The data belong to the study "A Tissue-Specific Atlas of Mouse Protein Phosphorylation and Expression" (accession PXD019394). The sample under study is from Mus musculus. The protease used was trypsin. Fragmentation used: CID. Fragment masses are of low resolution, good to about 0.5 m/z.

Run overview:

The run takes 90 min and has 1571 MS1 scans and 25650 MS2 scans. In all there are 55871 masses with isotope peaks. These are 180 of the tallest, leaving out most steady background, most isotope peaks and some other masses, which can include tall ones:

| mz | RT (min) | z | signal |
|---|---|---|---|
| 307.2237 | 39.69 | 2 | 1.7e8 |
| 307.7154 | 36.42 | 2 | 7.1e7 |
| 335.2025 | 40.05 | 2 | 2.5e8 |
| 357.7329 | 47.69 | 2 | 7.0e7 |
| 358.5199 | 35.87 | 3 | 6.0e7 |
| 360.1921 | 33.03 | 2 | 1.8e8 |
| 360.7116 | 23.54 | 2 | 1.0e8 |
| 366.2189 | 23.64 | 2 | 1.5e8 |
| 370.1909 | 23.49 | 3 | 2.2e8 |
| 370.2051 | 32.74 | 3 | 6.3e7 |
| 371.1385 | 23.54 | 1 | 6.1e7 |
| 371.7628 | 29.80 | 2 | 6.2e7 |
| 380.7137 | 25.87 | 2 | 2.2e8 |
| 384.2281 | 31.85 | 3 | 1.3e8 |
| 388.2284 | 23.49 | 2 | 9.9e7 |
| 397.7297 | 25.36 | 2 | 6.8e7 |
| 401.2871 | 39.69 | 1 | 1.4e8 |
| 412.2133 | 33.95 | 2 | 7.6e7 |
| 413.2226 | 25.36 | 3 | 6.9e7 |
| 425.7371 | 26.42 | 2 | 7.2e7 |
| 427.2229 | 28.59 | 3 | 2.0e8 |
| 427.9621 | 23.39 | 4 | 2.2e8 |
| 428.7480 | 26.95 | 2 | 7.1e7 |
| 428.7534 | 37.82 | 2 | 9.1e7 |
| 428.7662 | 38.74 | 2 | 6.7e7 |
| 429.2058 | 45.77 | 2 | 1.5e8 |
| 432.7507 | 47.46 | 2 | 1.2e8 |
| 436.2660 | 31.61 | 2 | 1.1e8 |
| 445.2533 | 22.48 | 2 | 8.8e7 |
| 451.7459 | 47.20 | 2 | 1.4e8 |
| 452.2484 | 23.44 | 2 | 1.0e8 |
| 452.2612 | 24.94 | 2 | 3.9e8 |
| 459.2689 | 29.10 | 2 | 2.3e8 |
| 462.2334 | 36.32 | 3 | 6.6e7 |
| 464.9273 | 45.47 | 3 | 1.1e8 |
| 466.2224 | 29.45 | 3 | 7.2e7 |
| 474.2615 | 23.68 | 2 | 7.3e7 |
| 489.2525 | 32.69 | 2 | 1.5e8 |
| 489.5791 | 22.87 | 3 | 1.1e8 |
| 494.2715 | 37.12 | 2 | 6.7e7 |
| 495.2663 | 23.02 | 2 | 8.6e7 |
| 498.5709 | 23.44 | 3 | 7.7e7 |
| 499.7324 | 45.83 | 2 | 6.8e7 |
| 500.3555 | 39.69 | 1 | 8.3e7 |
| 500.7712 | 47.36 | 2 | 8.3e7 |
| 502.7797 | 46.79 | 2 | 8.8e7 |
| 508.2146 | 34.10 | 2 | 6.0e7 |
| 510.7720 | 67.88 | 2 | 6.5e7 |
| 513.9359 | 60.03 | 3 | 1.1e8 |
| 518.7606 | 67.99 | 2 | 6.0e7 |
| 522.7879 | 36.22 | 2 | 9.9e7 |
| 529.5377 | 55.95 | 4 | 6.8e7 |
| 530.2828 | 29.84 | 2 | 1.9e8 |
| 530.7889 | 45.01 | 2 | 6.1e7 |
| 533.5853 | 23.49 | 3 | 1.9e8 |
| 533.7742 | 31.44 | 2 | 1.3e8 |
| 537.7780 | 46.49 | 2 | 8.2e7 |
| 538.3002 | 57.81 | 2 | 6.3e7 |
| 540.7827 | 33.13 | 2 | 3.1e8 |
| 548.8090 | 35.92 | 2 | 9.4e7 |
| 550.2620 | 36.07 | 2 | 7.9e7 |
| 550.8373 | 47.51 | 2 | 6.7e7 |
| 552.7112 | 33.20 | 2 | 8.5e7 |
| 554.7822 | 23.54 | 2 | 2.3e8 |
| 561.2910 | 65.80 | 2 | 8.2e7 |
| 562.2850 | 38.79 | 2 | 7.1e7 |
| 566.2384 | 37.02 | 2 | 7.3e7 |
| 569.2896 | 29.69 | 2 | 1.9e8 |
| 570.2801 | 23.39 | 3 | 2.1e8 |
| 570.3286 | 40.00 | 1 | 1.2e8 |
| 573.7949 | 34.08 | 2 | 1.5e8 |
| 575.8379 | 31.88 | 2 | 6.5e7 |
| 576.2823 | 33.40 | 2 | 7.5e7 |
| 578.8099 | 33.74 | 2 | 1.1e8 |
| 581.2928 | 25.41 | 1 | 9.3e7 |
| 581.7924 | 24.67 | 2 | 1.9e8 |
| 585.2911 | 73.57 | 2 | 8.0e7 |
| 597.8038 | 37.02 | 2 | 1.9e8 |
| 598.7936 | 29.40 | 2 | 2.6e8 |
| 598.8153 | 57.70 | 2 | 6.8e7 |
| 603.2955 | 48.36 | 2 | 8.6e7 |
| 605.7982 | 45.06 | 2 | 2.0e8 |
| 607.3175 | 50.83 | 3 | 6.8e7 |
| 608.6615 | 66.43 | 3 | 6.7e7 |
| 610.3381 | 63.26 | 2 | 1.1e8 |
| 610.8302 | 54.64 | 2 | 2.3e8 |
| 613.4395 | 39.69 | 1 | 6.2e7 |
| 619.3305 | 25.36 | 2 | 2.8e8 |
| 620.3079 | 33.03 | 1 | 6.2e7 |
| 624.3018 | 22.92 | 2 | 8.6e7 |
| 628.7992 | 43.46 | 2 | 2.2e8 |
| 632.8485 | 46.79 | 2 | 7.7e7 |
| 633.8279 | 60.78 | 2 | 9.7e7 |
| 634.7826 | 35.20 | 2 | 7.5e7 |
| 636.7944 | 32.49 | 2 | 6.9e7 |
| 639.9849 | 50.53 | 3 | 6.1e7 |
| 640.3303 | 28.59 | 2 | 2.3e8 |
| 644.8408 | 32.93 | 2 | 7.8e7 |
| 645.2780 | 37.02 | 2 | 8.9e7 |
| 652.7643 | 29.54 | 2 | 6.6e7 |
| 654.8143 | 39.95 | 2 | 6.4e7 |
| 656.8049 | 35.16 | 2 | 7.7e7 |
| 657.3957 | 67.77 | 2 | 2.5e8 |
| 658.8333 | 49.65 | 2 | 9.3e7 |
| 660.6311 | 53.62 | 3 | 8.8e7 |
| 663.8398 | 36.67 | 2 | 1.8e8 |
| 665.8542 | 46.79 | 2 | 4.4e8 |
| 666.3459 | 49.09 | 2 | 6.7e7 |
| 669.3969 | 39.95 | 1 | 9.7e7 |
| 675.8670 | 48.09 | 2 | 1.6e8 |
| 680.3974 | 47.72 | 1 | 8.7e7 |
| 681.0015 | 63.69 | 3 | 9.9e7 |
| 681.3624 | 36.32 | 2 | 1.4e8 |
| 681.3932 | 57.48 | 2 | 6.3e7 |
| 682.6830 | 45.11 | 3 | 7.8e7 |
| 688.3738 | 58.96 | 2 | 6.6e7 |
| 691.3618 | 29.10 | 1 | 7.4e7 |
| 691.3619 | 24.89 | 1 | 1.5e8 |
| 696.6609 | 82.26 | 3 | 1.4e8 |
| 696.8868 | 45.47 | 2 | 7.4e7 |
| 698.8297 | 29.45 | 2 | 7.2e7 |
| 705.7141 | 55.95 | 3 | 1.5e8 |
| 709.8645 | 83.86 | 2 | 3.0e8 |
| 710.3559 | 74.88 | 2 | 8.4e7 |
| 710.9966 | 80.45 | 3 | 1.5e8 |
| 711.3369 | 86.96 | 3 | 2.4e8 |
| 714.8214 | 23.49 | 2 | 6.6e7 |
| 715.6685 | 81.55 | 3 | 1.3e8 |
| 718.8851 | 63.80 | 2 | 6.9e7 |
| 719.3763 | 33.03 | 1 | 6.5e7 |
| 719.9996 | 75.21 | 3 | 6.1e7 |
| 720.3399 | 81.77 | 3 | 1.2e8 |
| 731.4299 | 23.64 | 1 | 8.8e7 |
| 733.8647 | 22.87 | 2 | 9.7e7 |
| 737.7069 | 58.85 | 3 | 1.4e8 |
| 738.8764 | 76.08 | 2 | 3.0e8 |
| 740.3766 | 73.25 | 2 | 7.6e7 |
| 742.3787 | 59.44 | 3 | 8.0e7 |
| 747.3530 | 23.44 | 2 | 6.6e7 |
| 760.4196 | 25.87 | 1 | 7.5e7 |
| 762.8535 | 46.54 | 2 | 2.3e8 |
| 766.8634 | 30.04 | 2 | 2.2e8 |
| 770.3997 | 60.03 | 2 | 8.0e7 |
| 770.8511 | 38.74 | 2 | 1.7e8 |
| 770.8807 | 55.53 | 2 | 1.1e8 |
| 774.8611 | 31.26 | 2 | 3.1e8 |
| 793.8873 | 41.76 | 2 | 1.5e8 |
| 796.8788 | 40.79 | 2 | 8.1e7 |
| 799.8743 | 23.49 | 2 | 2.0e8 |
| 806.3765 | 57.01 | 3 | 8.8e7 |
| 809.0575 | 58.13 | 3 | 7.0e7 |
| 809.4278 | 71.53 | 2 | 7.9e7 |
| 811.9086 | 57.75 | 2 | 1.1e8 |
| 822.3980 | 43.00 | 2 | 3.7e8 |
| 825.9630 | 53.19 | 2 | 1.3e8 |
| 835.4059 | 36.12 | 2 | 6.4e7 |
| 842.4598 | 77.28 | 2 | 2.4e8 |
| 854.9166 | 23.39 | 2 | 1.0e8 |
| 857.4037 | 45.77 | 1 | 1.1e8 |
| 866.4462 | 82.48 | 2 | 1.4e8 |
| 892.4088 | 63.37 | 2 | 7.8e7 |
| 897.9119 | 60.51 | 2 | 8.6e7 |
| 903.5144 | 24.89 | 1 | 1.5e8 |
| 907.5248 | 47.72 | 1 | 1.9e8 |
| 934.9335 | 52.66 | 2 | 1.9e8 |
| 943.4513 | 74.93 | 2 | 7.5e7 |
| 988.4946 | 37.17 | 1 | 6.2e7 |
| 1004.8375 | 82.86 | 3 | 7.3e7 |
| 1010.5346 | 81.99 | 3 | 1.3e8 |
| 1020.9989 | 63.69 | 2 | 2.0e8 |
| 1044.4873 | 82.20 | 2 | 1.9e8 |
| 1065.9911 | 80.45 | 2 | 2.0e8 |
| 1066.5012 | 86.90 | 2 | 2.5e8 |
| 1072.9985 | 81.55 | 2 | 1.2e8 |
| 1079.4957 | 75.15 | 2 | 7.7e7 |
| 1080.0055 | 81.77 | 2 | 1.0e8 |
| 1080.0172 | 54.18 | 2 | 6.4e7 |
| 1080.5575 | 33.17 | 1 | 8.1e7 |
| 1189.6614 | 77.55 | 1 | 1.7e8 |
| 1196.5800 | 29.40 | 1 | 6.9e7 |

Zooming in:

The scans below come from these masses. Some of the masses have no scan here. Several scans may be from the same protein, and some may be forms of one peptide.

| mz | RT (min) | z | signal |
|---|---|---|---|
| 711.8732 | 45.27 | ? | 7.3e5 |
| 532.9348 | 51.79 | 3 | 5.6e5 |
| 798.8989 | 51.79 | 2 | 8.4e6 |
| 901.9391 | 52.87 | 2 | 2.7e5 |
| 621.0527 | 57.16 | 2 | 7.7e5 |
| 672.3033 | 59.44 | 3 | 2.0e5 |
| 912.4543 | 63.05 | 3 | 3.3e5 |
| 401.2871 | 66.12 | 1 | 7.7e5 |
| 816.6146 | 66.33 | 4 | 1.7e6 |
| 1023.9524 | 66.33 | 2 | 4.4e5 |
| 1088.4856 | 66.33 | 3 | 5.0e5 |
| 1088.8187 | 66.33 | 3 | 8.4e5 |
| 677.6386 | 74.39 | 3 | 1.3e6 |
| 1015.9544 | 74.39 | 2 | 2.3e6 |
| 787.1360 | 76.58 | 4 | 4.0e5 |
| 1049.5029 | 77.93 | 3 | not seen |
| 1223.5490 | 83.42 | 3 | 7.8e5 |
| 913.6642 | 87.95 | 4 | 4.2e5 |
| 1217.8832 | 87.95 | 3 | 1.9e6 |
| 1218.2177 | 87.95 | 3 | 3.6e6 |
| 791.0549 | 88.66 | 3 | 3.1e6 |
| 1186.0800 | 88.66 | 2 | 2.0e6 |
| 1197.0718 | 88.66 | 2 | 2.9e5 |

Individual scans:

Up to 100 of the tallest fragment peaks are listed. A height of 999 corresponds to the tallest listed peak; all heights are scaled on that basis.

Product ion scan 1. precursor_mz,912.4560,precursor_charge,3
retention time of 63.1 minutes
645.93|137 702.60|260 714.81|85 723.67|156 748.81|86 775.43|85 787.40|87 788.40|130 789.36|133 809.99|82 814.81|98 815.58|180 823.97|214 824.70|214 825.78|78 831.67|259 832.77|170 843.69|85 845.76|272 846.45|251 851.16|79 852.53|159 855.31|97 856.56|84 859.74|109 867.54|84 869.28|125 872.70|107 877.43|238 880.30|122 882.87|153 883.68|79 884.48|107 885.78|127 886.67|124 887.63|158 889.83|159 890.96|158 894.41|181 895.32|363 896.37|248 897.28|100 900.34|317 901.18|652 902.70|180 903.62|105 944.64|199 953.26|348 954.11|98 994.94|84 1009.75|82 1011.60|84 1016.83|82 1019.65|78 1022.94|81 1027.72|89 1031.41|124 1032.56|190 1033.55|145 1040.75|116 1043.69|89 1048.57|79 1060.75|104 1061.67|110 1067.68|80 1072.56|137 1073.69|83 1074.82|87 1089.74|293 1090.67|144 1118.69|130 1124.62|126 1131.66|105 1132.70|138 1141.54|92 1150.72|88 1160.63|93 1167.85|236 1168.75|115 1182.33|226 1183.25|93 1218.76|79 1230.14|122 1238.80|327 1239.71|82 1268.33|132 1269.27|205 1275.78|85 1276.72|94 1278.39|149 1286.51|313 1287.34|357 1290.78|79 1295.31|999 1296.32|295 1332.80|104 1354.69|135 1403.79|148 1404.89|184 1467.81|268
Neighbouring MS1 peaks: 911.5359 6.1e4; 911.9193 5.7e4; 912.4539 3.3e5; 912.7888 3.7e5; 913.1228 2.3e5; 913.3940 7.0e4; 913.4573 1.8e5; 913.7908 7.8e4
Call: IAYSDEVRNELLGDAGNSSENQLIK - 0.99
Fragment matches: y7 831.67 | y9 1032.56 | y10 1089.74 | y12 1275.78 | y13 1332.80 | y14 2+ 723.67 | b9 1048.57 | b11 1290.78 | b12 1403.79 | b12 2+ 702.60 | b16 2+ 852.53 | b18 2+ 953.26 | b22 2+ 1182.33 | b23 2+ 1238.80 | b24 2+ 1295.31 | b24-H2O 2+ 1286.51 | y11 or b10-NH3 1160.63 | y7 iso1 832.77 | y9 iso1 1033.55 | y10 iso1 1090.67

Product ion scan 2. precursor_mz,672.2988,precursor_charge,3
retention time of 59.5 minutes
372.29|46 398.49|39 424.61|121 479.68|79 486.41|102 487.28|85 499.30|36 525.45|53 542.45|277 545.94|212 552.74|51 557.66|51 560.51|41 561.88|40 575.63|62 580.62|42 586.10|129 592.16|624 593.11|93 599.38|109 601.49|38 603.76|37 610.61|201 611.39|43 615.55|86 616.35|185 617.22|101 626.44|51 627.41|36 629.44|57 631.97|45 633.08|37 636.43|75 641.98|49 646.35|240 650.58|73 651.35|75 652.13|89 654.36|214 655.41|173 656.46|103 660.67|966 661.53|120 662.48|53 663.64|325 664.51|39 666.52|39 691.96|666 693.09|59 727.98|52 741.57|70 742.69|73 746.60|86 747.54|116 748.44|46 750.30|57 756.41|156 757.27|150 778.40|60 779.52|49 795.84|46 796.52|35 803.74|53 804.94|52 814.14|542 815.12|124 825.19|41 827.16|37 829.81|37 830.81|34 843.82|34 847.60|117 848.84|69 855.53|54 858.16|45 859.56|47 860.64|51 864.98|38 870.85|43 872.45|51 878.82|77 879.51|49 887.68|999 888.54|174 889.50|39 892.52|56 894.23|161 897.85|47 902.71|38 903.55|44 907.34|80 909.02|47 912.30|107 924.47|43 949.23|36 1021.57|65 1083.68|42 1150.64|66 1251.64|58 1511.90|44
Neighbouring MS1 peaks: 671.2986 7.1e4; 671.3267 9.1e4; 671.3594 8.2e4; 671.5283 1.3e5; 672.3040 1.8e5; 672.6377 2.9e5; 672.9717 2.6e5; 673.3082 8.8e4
Call: QIFDEYENETFLC(+71.04)HR - 0.70
Fragment matches: y3 486.41 | y4 599.38 | y5 746.60 | y6 847.60 | y6 2+ 424.61 | y8 2+ 545.94 | y9 2+ 610.61 | y10 2+ 691.96 | y12 2+ 814.14 | y13 2+ 887.68 | y13 3+ 592.16 | y11-H2O 2+ 747.54 | b5-NH3 616.35 | b6-H2O 778.40 | b7-H2O 907.34 | y11 2+ or b12-H2O 2+ 756.41 | b14-H2O 2+ or b14-NH3 2+ 912.30

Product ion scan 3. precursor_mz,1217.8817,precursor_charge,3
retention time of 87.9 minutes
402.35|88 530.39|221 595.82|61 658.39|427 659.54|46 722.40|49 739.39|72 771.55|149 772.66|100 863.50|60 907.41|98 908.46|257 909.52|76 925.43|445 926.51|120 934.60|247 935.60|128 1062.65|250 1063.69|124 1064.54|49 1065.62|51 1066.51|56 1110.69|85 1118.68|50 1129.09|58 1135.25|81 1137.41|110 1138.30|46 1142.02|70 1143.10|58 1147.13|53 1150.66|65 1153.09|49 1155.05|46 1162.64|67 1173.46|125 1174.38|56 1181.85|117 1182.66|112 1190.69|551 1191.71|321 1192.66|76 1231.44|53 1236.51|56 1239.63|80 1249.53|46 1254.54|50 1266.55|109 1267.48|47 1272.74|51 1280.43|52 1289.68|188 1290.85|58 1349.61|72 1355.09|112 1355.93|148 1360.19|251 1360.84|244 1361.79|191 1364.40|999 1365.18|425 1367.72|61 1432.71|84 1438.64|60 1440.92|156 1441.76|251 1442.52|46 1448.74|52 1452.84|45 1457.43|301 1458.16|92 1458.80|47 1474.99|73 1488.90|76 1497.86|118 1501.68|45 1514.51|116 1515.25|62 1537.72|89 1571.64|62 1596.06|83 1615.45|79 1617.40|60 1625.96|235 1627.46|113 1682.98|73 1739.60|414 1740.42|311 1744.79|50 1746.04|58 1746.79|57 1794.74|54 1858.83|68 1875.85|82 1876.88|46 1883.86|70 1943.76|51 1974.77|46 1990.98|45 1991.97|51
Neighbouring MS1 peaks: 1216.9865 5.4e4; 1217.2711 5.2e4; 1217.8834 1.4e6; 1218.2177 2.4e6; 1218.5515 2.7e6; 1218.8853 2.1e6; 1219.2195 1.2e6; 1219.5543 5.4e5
Call: AQDFYNWPDESFDEMDSTLAVQQYIQQNIR - 0.99
Fragment matches: y3 402.35 | y4 530.39 | y5 658.39 | y6 771.55 | y7 934.60 | y8 1062.65 | y9 1190.69 | y10 1289.68 | y11 1360.84 | y23 2+ 1364.40 | y24 2+ 1457.43 | y25 2+ 1514.51 | y26 2+ 1596.06 | b6 739.39 | b7 925.43 | b10 1266.55 | b14 1744.79 | b15 1875.85 | b20 2+ 1181.85 | b25 2+ 1497.86 | b27 2+ 1625.96 | b28 2+ 1682.98 | b29 2+ 1739.60 | y10-NH3 1272.74 | b6-NH3 722.40 | b7-H2O 907.41 | b7-NH3 908.46 | b25-H2O 2+ 1488.90 | b9 or b19-H2O 2+ 1137.41 | y5 iso1 659.54 | b7-NH3 iso1 909.52 | b7 iso1 926.51 | y7 iso1 935.60 | y8 iso1 1063.69 | y9 iso1 1191.71 | b10 iso1 1267.48 | y10 iso1 1290.85 | y11 iso1 1361.79 | b15 iso1 1876.88

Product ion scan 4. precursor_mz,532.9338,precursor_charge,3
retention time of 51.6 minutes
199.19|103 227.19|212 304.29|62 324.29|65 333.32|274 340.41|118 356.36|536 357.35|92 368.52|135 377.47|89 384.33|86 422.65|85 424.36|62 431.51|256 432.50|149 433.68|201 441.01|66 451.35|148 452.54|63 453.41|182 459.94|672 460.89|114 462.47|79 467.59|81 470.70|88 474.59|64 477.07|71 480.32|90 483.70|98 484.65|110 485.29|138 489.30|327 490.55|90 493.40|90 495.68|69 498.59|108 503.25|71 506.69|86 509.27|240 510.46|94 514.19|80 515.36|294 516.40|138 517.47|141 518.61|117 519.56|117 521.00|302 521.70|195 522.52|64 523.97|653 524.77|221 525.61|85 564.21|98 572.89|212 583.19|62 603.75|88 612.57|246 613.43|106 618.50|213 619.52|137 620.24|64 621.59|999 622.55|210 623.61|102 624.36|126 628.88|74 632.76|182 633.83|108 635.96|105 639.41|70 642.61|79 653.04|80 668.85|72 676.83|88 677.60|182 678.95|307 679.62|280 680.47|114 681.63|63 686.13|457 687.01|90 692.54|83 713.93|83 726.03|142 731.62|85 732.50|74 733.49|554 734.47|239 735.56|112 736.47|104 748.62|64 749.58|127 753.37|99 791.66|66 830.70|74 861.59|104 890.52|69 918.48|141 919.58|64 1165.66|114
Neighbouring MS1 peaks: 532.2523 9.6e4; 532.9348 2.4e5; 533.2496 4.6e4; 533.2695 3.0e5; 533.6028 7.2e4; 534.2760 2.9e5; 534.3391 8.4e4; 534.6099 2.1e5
Call: ILEPPEGQDEGVWK - 0.99
Fragment matches: y2 333.32 | y4 489.30 | y5 618.50 | y6 733.49 | y7 861.59 | y7 2+ 431.51 | y8 918.48 | y8 2+ 459.94 | y10 2+ 572.89 | y11 2+ 621.59 | y12 2+ 686.13 | b3 356.36 | b4 453.41 | b6 679.62 | b11 1165.66 | b13 2+ 726.03 | b3 iso1 357.35 | b6 iso1 680.47 | y6 iso1 734.47 | y8 iso1 919.58

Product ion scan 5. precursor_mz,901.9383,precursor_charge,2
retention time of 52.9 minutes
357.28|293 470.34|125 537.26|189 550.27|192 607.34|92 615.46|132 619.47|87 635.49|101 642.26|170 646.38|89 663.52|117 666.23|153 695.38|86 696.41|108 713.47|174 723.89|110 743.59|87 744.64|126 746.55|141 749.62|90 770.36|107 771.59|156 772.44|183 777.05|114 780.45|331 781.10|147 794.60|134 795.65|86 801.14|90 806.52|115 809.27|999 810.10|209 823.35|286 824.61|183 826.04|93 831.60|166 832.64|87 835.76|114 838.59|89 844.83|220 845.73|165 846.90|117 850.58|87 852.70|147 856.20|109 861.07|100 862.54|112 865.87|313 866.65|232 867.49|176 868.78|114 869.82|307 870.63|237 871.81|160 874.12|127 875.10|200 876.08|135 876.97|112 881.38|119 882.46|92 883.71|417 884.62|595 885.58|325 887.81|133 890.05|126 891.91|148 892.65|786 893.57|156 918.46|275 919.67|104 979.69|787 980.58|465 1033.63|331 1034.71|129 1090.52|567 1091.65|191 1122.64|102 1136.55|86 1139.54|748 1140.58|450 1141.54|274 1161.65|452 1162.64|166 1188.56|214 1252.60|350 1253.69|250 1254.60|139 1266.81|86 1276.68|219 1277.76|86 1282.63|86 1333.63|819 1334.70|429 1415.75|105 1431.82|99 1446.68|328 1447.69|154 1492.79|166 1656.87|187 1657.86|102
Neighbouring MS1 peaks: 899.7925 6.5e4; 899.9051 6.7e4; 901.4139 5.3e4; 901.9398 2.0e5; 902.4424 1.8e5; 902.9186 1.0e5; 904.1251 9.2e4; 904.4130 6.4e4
Call: NELLGDAGN(+0.98)SSENQLIK - 0.98
Fragment matches: y5 615.46 | y6 744.64 | y7 831.60 | y8 918.46 | y9 1033.63 | y10 1090.52 | y11 1161.65 | y12 1276.68 | y13 1333.63 | y14 1446.68 | y14 2+ 723.89 | y15 2+ 780.45 | b3 357.28 | b4 470.34 | b6 642.26 | b7 713.47 | b8 770.36 | b12 1188.56 | b16 1656.87 | b7-H2O 695.38 | b7-NH3 696.41 | prec-H2O 2+ 892.65 | y7 iso1 832.64 | y9 iso1 1034.71 | y10 iso1 1091.65 | y11 iso1 1162.64 | y12 iso1 1277.76 | y13 iso1 1334.70 | y14 iso1 1447.69 | b16 iso1 1657.86

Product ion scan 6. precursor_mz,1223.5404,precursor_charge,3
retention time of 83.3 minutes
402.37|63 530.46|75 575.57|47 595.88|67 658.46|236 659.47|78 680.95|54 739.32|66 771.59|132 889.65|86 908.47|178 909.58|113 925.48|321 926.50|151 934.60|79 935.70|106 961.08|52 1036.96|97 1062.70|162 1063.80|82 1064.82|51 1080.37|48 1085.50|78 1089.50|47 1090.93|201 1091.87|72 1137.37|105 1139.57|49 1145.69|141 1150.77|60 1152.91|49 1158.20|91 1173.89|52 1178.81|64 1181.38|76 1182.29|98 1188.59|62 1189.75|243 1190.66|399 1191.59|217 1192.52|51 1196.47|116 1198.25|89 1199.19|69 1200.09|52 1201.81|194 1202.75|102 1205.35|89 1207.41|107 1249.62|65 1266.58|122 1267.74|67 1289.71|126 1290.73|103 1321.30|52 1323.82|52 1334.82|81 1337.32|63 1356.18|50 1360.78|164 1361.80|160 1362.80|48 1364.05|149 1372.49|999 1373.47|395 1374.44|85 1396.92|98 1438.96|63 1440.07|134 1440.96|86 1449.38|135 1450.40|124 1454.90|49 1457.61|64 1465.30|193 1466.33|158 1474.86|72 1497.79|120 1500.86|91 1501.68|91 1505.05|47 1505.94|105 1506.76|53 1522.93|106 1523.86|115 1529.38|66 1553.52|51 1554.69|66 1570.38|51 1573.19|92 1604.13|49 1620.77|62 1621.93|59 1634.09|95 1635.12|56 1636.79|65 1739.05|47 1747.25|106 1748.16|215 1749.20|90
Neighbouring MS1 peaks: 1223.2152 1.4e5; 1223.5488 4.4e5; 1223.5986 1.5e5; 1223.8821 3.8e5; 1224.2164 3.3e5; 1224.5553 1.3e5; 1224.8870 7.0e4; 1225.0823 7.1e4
Call: AQDFYNWPDESFDEM(+15.99)DSTLAVQQYIQQNIR via the M+1 peak - 0.30; else AQDFYNWPDESFDEM(+15.99)DSTLAVQ(+0.98)QYIQQNIR - 0.25; else AQDFYN(+0.98)WPDESFDEM(+15.99)DSTLAVQQYIQQNIR - 0.10; else AQDFYNWPDESFDEM(+15.99)DSTLAVQQ(+0.98)YIQQNIR - 0.05
Fragment matches, assuming the first: y3 402.37 | y4 530.46 | y5 658.46 | y6 771.59 | y7 934.60 | y8 1062.70 | y9 1190.66 | y9 2+ 595.88 | y10 1289.71 | y11 1360.78 | y11 2+ 680.95 | y19 2+ 1158.20 | y20 2+ 1201.81 | y22 2+ 1323.82 | y23 2+ 1372.49 | y24 2+ 1465.30 | b6 739.32 | b7 925.48 | b10 1266.58 | b24 2+ 1449.38 | b25 2+ 1505.94 | b27 2+ 1634.09 | b29 2+ 1747.25 | b7-NH3 908.47 | b10-NH3 1249.62 | b19-H2O 2+ 1145.69 | y5 iso1 659.47 | b7-NH3 iso1 909.58 | b7 iso1 926.50 | y8 iso1 1063.80 | y9 iso1 1191.59 | b10 iso1 1267.74 | y10 iso1 1290.73 | y11 iso1 1361.80

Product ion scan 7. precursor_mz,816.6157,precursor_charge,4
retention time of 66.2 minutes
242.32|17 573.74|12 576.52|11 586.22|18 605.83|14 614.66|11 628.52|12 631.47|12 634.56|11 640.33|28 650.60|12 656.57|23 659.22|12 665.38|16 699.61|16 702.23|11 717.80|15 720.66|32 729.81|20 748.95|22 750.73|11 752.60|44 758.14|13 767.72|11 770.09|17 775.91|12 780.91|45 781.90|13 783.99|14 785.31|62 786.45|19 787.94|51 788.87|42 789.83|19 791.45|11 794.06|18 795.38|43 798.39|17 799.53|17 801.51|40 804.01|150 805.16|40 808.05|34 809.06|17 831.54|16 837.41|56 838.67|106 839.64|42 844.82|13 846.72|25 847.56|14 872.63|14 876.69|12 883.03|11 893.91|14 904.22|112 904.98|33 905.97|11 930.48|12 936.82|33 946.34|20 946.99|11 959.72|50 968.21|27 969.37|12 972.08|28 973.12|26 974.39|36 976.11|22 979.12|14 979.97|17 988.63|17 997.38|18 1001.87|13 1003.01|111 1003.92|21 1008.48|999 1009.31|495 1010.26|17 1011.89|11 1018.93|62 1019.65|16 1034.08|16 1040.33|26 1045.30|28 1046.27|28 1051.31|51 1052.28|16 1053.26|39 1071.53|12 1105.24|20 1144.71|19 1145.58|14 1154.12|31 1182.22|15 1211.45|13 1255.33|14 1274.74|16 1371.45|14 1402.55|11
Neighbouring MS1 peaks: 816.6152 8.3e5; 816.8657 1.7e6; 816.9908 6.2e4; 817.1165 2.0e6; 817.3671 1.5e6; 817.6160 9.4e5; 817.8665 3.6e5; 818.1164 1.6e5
Call: LQSEC(+57.02)HPDTC(+57.02)TQMTATEQWIFLC(+57.02)AAHK - 0.99
Fragment matches: y12 2+ 752.60 | y13 2+ 787.94 | y14 2+ 838.67 | y15 2+ 904.22 | y16 2+ 968.21 | y25 3+ 1008.48

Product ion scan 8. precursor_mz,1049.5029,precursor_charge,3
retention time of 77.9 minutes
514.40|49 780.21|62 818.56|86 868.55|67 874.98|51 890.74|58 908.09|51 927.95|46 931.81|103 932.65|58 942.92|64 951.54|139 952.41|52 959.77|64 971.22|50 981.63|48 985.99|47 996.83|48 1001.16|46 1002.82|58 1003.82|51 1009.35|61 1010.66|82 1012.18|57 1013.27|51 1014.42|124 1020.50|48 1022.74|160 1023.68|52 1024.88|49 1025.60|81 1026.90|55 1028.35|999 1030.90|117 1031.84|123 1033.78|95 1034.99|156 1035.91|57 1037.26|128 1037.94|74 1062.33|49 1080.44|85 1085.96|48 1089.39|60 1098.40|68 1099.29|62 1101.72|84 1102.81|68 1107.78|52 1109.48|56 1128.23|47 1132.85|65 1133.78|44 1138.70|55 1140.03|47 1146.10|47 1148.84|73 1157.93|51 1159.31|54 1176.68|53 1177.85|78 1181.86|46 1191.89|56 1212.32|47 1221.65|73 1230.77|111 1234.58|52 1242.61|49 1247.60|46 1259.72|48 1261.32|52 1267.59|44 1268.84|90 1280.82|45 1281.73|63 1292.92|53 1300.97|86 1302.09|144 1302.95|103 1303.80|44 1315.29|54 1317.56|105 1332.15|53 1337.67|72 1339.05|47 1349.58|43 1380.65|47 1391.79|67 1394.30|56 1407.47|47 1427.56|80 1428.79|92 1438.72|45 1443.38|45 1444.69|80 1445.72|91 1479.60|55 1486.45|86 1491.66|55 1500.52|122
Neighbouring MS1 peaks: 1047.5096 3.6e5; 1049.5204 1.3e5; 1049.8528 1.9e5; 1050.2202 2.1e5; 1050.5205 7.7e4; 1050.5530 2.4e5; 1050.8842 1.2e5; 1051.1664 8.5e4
Call: RLEAGYQIAVETEQIGQEM(+15.99)LENLSHDR via the M+1 peak - 0.55; else RLEAGYQIAVETEQIGQ(+0.98)EM(+15.99)LENLSHDR - 0.10; else RLEAGYQIAVETEQ(+0.98)IGQEM(+15.99)LENLSHDR - 0.10; else RLEAGYQIAVETEQIGQEM(+15.99)LEN(+0.98)LSHDR - 0.05
Fragment matches, assuming the first: y4 514.40 | y10 1259.72 | y12 1444.69 | b7 818.56 | b8 931.81 | b10 1101.72 | b11 1230.77 | b25 2+ 1428.79 | b26 2+ or y26-H2O 2+ 1486.45 | b8 iso1 932.65 | b10 iso1 1102.81

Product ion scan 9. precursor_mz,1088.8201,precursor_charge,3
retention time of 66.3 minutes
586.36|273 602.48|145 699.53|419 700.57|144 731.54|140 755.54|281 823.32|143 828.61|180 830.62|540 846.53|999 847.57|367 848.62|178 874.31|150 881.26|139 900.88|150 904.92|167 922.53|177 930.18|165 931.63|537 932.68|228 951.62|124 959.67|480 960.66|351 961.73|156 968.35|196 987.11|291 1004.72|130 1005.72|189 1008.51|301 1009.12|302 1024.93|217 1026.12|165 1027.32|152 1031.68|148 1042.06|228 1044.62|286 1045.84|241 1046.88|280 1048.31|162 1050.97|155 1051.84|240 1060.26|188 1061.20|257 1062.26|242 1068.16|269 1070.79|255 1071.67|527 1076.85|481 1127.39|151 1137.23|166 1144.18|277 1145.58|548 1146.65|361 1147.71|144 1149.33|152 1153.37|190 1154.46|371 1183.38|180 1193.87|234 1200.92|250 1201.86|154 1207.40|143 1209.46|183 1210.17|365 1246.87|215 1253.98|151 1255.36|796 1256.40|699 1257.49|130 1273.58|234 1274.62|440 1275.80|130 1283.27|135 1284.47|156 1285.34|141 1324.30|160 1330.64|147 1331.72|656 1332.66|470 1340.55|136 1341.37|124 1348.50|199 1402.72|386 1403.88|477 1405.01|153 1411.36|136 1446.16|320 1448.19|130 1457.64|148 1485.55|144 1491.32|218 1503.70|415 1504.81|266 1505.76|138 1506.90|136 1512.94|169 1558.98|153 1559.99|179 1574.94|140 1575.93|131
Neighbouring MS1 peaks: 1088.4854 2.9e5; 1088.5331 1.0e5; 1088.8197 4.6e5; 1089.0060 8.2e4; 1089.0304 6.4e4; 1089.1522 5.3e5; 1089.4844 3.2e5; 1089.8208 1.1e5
Call: LQSEC(+57.02)HPDTC(+57.02)TQMTATEQWIFLC(+57.02)AAHK via the M+1 peak - 0.65; else LQSEC(+57.02)HPDTC(+57.02)TQ(+0.98)MTATEQWIFLC(+57.02)AAHK - 0.15
A deamidated peptide is hard to tell from a heavier isotope of the unmodified one.
Fragment matches, assuming the first: y5 586.36 | y6 699.53 | y7 846.53 | y8 959.67 | y9 1145.58 | y10 1273.58 | y11 1402.72 | y12 1503.70 | y13 1574.94 | y16 2+ 968.35 | y19 2+ 1149.33 | y21 2+ 1255.36 | y23 2+ 1403.88 | y25 3+ 1008.51 | b12 1457.64 | b15 2+ 881.26 | b16 2+ 931.63 | b18 2+ 1060.26 | b19 2+ 1153.37 | b21 2+ 1283.27 | y6 iso1 700.57 | y7 iso1 847.57 | y8 iso1 960.66 | y9 iso1 1146.65 | y12 iso1 1504.81

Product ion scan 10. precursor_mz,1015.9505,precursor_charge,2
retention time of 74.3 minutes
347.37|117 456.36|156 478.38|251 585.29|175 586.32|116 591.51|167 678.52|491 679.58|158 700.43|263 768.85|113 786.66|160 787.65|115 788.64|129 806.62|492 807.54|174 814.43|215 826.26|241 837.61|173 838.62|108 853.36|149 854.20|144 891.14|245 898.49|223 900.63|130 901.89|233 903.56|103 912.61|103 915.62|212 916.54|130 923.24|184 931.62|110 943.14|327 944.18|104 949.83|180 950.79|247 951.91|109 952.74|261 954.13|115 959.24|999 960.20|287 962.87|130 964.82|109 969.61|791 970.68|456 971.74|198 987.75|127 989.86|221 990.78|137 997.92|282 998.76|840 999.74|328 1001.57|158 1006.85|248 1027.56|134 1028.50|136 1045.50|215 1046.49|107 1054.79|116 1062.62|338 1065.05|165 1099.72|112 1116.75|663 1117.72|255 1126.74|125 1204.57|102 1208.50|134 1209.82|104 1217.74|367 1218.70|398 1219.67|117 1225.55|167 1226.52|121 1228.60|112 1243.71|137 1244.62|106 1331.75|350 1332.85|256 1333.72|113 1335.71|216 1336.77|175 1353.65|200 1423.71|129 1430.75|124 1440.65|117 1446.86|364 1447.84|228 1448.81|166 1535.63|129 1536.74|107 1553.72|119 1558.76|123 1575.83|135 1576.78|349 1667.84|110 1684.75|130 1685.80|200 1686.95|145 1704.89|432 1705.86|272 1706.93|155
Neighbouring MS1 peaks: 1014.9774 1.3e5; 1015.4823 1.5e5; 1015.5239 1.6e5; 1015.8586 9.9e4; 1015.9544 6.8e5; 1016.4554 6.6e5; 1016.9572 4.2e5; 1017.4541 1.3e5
Call: NPDEEDNTFYQSLMSLK - 0.99
Fragment matches: y3 347.37 | y4 478.38 | y5 591.51 | y6 678.52 | y7 806.62 | y8 969.61 | y9 1116.75 | y10 1217.74 | y11 1331.75 | y12 1446.86 | y13 1575.83 | y14 1704.89 | y16 2+ 959.24 | b4 456.36 | b5 585.29 | b6 700.43 | b7 814.43 | b9 1062.62 | b10 1225.55 | b11 1353.65 | b12 1440.65 | b13 1553.72 | b14 1684.75 | y9-NH3 1099.72 | b8-NH3 898.49 | b9-NH3 1045.50 | b11-H2O 1335.71 | b12-NH3 1423.71 | b14-NH3 1667.84 | y13 2+ or y7-H2O 788.64 | y6 iso1 679.58 | y7 iso1 807.54 | y8 iso1 970.68 | b9-NH3 iso1 1046.49 | y9 iso1 1117.72 | b10 iso1 1226.52 | y11 iso1 1332.85 | b11-H2O iso1 1336.77 | y12 iso1 1447.84 | y14 iso1 1705.86

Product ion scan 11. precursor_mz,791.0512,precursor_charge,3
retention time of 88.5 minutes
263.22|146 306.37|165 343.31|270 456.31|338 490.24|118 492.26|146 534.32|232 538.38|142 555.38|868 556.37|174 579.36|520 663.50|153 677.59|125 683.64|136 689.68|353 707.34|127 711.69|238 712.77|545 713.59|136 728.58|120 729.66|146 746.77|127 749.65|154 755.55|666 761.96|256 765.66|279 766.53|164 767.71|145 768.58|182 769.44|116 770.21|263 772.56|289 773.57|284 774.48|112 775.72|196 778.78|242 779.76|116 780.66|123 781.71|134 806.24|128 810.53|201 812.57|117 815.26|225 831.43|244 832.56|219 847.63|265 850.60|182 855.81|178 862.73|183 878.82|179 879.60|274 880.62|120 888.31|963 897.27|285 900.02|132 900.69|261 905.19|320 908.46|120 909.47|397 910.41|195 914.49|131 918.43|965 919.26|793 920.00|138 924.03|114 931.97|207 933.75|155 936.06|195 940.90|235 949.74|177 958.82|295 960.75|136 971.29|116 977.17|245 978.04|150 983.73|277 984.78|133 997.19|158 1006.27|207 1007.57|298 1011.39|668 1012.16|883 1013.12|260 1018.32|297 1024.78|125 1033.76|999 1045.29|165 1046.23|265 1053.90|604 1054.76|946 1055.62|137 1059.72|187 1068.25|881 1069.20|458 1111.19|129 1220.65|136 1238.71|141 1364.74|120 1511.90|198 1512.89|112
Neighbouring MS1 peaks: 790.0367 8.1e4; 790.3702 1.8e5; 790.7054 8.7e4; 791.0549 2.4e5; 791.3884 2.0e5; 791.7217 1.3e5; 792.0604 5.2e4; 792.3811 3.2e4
Call: DNLIVPILEEEVQNSVSGESEA - 0.90
Fragment matches: y3 306.37 | y5 492.26 | y6 579.36 | y9 879.60 | y10 1007.57 | b3 343.31 | b4 456.31 | b5 555.38 | b7 765.66 | b8 878.82 | b15 2+ 847.63 | b16 2+ 897.27 | b17 2+ 940.90 | b19 2+ 1033.76 | b5-NH3 538.38 | b16-H2O 2+ 888.31 | b20-H2O 2+ 1068.25 | y13 or b12 1364.74 | b5 iso1 556.37 | b7 iso1 766.53 | y9 iso1 880.62

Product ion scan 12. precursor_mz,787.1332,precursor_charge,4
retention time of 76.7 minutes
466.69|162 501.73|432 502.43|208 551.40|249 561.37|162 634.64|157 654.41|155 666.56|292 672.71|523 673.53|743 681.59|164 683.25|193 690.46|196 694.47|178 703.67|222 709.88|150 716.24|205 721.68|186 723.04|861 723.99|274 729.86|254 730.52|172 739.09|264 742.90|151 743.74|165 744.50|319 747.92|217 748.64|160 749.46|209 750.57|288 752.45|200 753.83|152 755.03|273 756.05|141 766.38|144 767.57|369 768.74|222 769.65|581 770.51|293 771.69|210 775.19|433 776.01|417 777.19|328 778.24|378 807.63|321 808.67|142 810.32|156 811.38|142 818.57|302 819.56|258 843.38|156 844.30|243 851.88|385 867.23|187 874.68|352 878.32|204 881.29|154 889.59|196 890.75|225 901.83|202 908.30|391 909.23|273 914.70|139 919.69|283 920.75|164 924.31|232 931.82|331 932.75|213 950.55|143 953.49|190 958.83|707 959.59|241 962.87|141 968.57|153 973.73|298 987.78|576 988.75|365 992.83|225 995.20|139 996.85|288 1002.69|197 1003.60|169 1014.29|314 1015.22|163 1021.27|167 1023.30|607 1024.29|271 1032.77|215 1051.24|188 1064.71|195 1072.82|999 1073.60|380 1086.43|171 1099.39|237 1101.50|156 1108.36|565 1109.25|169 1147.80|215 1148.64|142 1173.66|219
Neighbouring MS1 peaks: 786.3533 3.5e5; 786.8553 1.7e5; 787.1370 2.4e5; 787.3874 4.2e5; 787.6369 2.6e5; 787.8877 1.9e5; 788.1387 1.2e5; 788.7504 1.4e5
Call: RLEAGYQIAVETEQIGQEM(+15.99)LENLSHDR - 0.90
Fragment matches: y14 2+ 843.38 | y15 2+ 908.30 | y16 2+ 958.83 | y17 2+ 1023.30 | y18 2+ 1072.82 | y19 2+ 1108.36 | b6 690.46 | b7 818.57 | b9 1002.69 | b9 2+ 501.73 | b10 1101.50 | b12 2+ 666.56 | b15 2+ 851.88

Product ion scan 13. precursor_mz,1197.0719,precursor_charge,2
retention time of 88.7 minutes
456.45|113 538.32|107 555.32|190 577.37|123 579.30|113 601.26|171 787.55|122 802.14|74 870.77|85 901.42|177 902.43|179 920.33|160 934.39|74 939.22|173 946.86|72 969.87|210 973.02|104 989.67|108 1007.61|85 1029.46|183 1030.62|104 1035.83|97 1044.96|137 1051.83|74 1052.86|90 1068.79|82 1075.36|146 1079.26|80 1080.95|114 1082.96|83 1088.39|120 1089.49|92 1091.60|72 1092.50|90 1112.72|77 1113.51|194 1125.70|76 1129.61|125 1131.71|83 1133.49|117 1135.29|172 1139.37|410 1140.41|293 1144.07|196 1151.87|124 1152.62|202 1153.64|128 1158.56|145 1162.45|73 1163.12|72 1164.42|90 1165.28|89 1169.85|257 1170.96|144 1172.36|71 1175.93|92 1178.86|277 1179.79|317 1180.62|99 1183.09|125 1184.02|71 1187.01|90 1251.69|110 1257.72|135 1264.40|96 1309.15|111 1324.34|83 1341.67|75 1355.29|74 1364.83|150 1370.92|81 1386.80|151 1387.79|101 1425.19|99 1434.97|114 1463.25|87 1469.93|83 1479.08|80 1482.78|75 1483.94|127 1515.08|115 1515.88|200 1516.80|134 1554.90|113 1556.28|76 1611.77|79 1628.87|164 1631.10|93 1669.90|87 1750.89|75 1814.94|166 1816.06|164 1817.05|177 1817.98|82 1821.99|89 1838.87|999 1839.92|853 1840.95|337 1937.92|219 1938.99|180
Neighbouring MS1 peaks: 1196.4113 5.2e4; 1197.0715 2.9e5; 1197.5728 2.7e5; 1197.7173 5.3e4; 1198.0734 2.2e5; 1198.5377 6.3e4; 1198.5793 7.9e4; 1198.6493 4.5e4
Call: DNLIVPILEEEVQNSVSGESEA with a sodium ion in place of a proton (+21.982 Da) (unlocalised) - 0.40
Fragment matches: y6 579.30 | y17 1838.87 | y18 1937.92 | b5 555.32 | b9 1029.46 | b10 1158.56 | b12 1386.80 | b14 1628.87 | b16 1814.94 | b5-NH3 538.32 | b9 iso1 1030.62 | b12 iso1 1387.79 | b16 iso1 1816.06 | y17 iso1 1839.92 | y18 iso1 1938.99

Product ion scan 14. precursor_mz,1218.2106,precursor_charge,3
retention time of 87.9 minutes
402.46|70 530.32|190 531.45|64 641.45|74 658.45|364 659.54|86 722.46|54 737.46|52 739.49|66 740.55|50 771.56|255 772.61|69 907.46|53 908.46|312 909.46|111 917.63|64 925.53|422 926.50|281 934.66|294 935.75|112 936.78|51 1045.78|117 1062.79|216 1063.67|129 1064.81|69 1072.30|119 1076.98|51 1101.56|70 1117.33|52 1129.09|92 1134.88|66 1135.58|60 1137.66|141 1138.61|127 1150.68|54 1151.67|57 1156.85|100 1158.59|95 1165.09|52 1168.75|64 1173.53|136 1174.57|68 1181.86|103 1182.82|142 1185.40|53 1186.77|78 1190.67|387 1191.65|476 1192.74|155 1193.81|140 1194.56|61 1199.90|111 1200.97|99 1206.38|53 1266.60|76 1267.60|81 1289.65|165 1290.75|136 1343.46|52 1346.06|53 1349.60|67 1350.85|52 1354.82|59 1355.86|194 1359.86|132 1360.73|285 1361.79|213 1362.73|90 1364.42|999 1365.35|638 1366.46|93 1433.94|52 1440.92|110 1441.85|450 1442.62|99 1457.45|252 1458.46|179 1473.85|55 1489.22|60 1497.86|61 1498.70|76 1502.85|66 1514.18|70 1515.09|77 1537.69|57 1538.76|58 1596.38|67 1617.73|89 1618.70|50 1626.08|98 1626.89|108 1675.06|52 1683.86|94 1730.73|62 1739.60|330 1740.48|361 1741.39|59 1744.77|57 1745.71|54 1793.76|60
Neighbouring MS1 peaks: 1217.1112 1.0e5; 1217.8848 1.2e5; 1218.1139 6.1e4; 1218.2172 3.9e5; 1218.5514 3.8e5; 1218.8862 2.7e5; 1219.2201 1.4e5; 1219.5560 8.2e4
Call: AQDFYNWPDESFDEMDSTLAVQ(+0.98)QYIQQNIR - 0.25; else AQDFYNWPDESFDEMDSTLAVQQ(+0.98)YIQQNIR - 0.20; else AQDFYN(+0.98)WPDESFDEMDSTLAVQQYIQQNIR - 0.15; else AQ(+0.98)DFYNWPDESFDEMDSTLAVQQYIQQNIR - 0.10
The doubt is over which residue is modified.
Fragment matches, assuming the first: y3 402.46 | y4 530.32 | y5 658.45 | y6 771.56 | y7 934.66 | y8 1062.79 | y9 1191.65 | y10 1290.75 | y11 1361.79 | y19 2+ 1150.68 | y23 2+ 1364.42 | y26 2+ 1596.38 | b6 739.49 | b7 925.53 | b10 1266.60 | b14 1744.77 | b24 2+ 1441.85 | b29 2+ 1739.60 | y5-NH3 641.45 | y7-NH3 917.63 | y23-H2O 2+ 1355.86 | b6-NH3 722.46 | b7-H2O 907.46 | b7-NH3 908.46 | b25-H2O 2+ 1489.22 | b9 or b19-H2O 2+ 1137.66 | y4 iso1 531.45 | y5 iso1 659.54 | y6 iso1 772.61 | b7-NH3 iso1 909.46 | b7 iso1 926.50 | y7 iso1 935.75 | y8 iso1 1063.67 | y9 iso1 1192.74 | y11 iso1 1362.73 | b14 iso1 1745.71

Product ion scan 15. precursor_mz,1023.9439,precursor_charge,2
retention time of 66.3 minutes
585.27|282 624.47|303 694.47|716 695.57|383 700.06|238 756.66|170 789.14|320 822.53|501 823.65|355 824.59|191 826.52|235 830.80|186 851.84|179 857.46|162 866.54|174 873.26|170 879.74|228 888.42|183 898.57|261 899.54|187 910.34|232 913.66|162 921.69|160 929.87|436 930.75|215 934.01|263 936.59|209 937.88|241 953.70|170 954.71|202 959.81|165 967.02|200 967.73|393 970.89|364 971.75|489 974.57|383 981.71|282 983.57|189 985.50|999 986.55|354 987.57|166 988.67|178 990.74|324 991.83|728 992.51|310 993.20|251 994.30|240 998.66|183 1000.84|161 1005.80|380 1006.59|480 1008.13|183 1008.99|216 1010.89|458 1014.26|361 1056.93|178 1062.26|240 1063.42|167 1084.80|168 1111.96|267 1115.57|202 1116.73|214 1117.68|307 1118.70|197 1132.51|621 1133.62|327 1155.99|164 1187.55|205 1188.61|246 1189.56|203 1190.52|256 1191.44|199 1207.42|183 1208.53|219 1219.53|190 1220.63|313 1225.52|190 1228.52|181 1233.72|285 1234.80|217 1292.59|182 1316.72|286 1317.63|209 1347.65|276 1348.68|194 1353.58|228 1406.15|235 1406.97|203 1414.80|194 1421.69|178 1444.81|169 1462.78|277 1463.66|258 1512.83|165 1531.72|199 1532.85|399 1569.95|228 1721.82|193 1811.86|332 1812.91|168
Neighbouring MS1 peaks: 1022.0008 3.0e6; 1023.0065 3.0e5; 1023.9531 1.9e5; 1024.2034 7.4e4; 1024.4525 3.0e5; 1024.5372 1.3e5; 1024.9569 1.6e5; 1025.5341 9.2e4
Against scan 10, the neutral mass is about 15.99 Da heavier. Recurring here: scan 10's b5, b9, b10 and b11. Moved by the same mass: that scan's y6 to 694.47, y7 to 822.53, y8 to 985.50, y9 to 1132.51, y10 to 1233.72.
Call: NPDEEDNTFYQSLM(+15.99)SLK - 0.90
Fragment matches: y6 694.47 | y7 822.53 | y8 985.50 | y9 1132.51 | y10 1233.72 | y11 1347.65 | y12 1462.78 | y16 2+ 967.02 | b5 585.27 | b9 1062.26 | b10 1225.52 | b11 1353.58 | y9-NH3 1115.57 | b10-H2O 1207.42 | b10-NH3 1208.53 | y6 iso1 695.57 | y8 iso1 986.55 | b9 iso1 1063.42 | y9 iso1 1133.62 | y10 iso1 1234.80 | y11 iso1 1348.68 | y12 iso1 1463.66

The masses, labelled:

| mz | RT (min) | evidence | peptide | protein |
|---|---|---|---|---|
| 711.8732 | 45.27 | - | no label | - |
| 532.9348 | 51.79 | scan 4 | ILEPPEGQDEGVWK | Mob4 |
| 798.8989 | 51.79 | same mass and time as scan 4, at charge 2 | ILEPPEGQDEGVWK | Mob4 |
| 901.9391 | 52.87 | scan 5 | NELLGDAGN(+0.98)SSENQLIK | Vti1a |
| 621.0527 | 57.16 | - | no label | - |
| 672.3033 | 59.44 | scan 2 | QIFDEYENETFLC(+71.04)HR (uncertain) | Mob4, if the peptide is right |
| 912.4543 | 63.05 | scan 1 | IAYSDEVRNELLGDAGNSSENQLIK | Vti1a |
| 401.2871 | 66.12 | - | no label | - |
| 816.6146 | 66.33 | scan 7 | LQSEC(+57.02)HPDTC(+57.02)TQMTATEQWIFLC(+57.02)AAHK | Mob4 |
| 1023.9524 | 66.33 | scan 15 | NPDEEDNTFYQSLM(+15.99)SLK | Lxn |
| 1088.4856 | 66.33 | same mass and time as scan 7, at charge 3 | LQSEC(+57.02)HPDTC(+57.02)TQMTATEQWIFLC(+57.02)AAHK | Mob4 |
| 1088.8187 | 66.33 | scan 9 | LQSEC(+57.02)HPDTC(+57.02)TQMTATEQWIFLC(+57.02)AAHK via the M+1 peak (uncertain) | Mob4, if the peptide is right |
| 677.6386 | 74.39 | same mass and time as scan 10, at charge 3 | NPDEEDNTFYQSLMSLK | Lxn |
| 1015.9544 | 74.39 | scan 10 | NPDEEDNTFYQSLMSLK | Lxn |
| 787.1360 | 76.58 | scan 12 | RLEAGYQIAVETEQIGQEM(+15.99)LENLSHDR | Vti1a |
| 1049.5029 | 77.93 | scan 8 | RLEAGYQIAVETEQIGQEM(+15.99)LENLSHDR via the M+1 peak (modification uncertain) | Vti1a |
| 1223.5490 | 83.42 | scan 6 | AQDFYNWPDESFDEM(+15.99)DSTLAVQQYIQQNIR via the M+1 peak (only a guess) | Mob4, if the peptide is right |
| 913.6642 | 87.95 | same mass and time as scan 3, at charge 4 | AQDFYNWPDESFDEMDSTLAVQQYIQQNIR | Mob4 |
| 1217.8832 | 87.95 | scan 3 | AQDFYNWPDESFDEMDSTLAVQQYIQQNIR | Mob4 |
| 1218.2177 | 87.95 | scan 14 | AQDFYNWPDESFDEMDSTLAVQ(+0.98)QYIQQNIR (only a guess) | Mob4, if the peptide is right |
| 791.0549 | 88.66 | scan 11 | DNLIVPILEEEVQNSVSGESEA | Mob4 |
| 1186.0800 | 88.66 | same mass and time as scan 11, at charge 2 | DNLIVPILEEEVQNSVSGESEA | Mob4 |
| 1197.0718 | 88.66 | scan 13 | DNLIVPILEEEVQNSVSGESEA and a sodium ion in place of a proton (+21.982 Da), position not fixed by the fragments (only a guess) | Mob4, if the peptide is right |

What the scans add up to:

- Scans 1, 5, 8 and 12: 3 peptides of Vesicle transport through interaction with t-SNAREs homolog 1A (Vti1a, Q5FWJ7). These scans cover residues 93-117 and 138-164 of its 224 residues.
- Scans 3, 4, 7 and 11: 4 peptides of MOB-like protein phocein (Mob4, Q6PEB6). These scans cover residues 19-48, 57-70, 88-114 and 204-225 of its 225 residues. Scans 2, 6, 9, 13 and 14 may belong here too.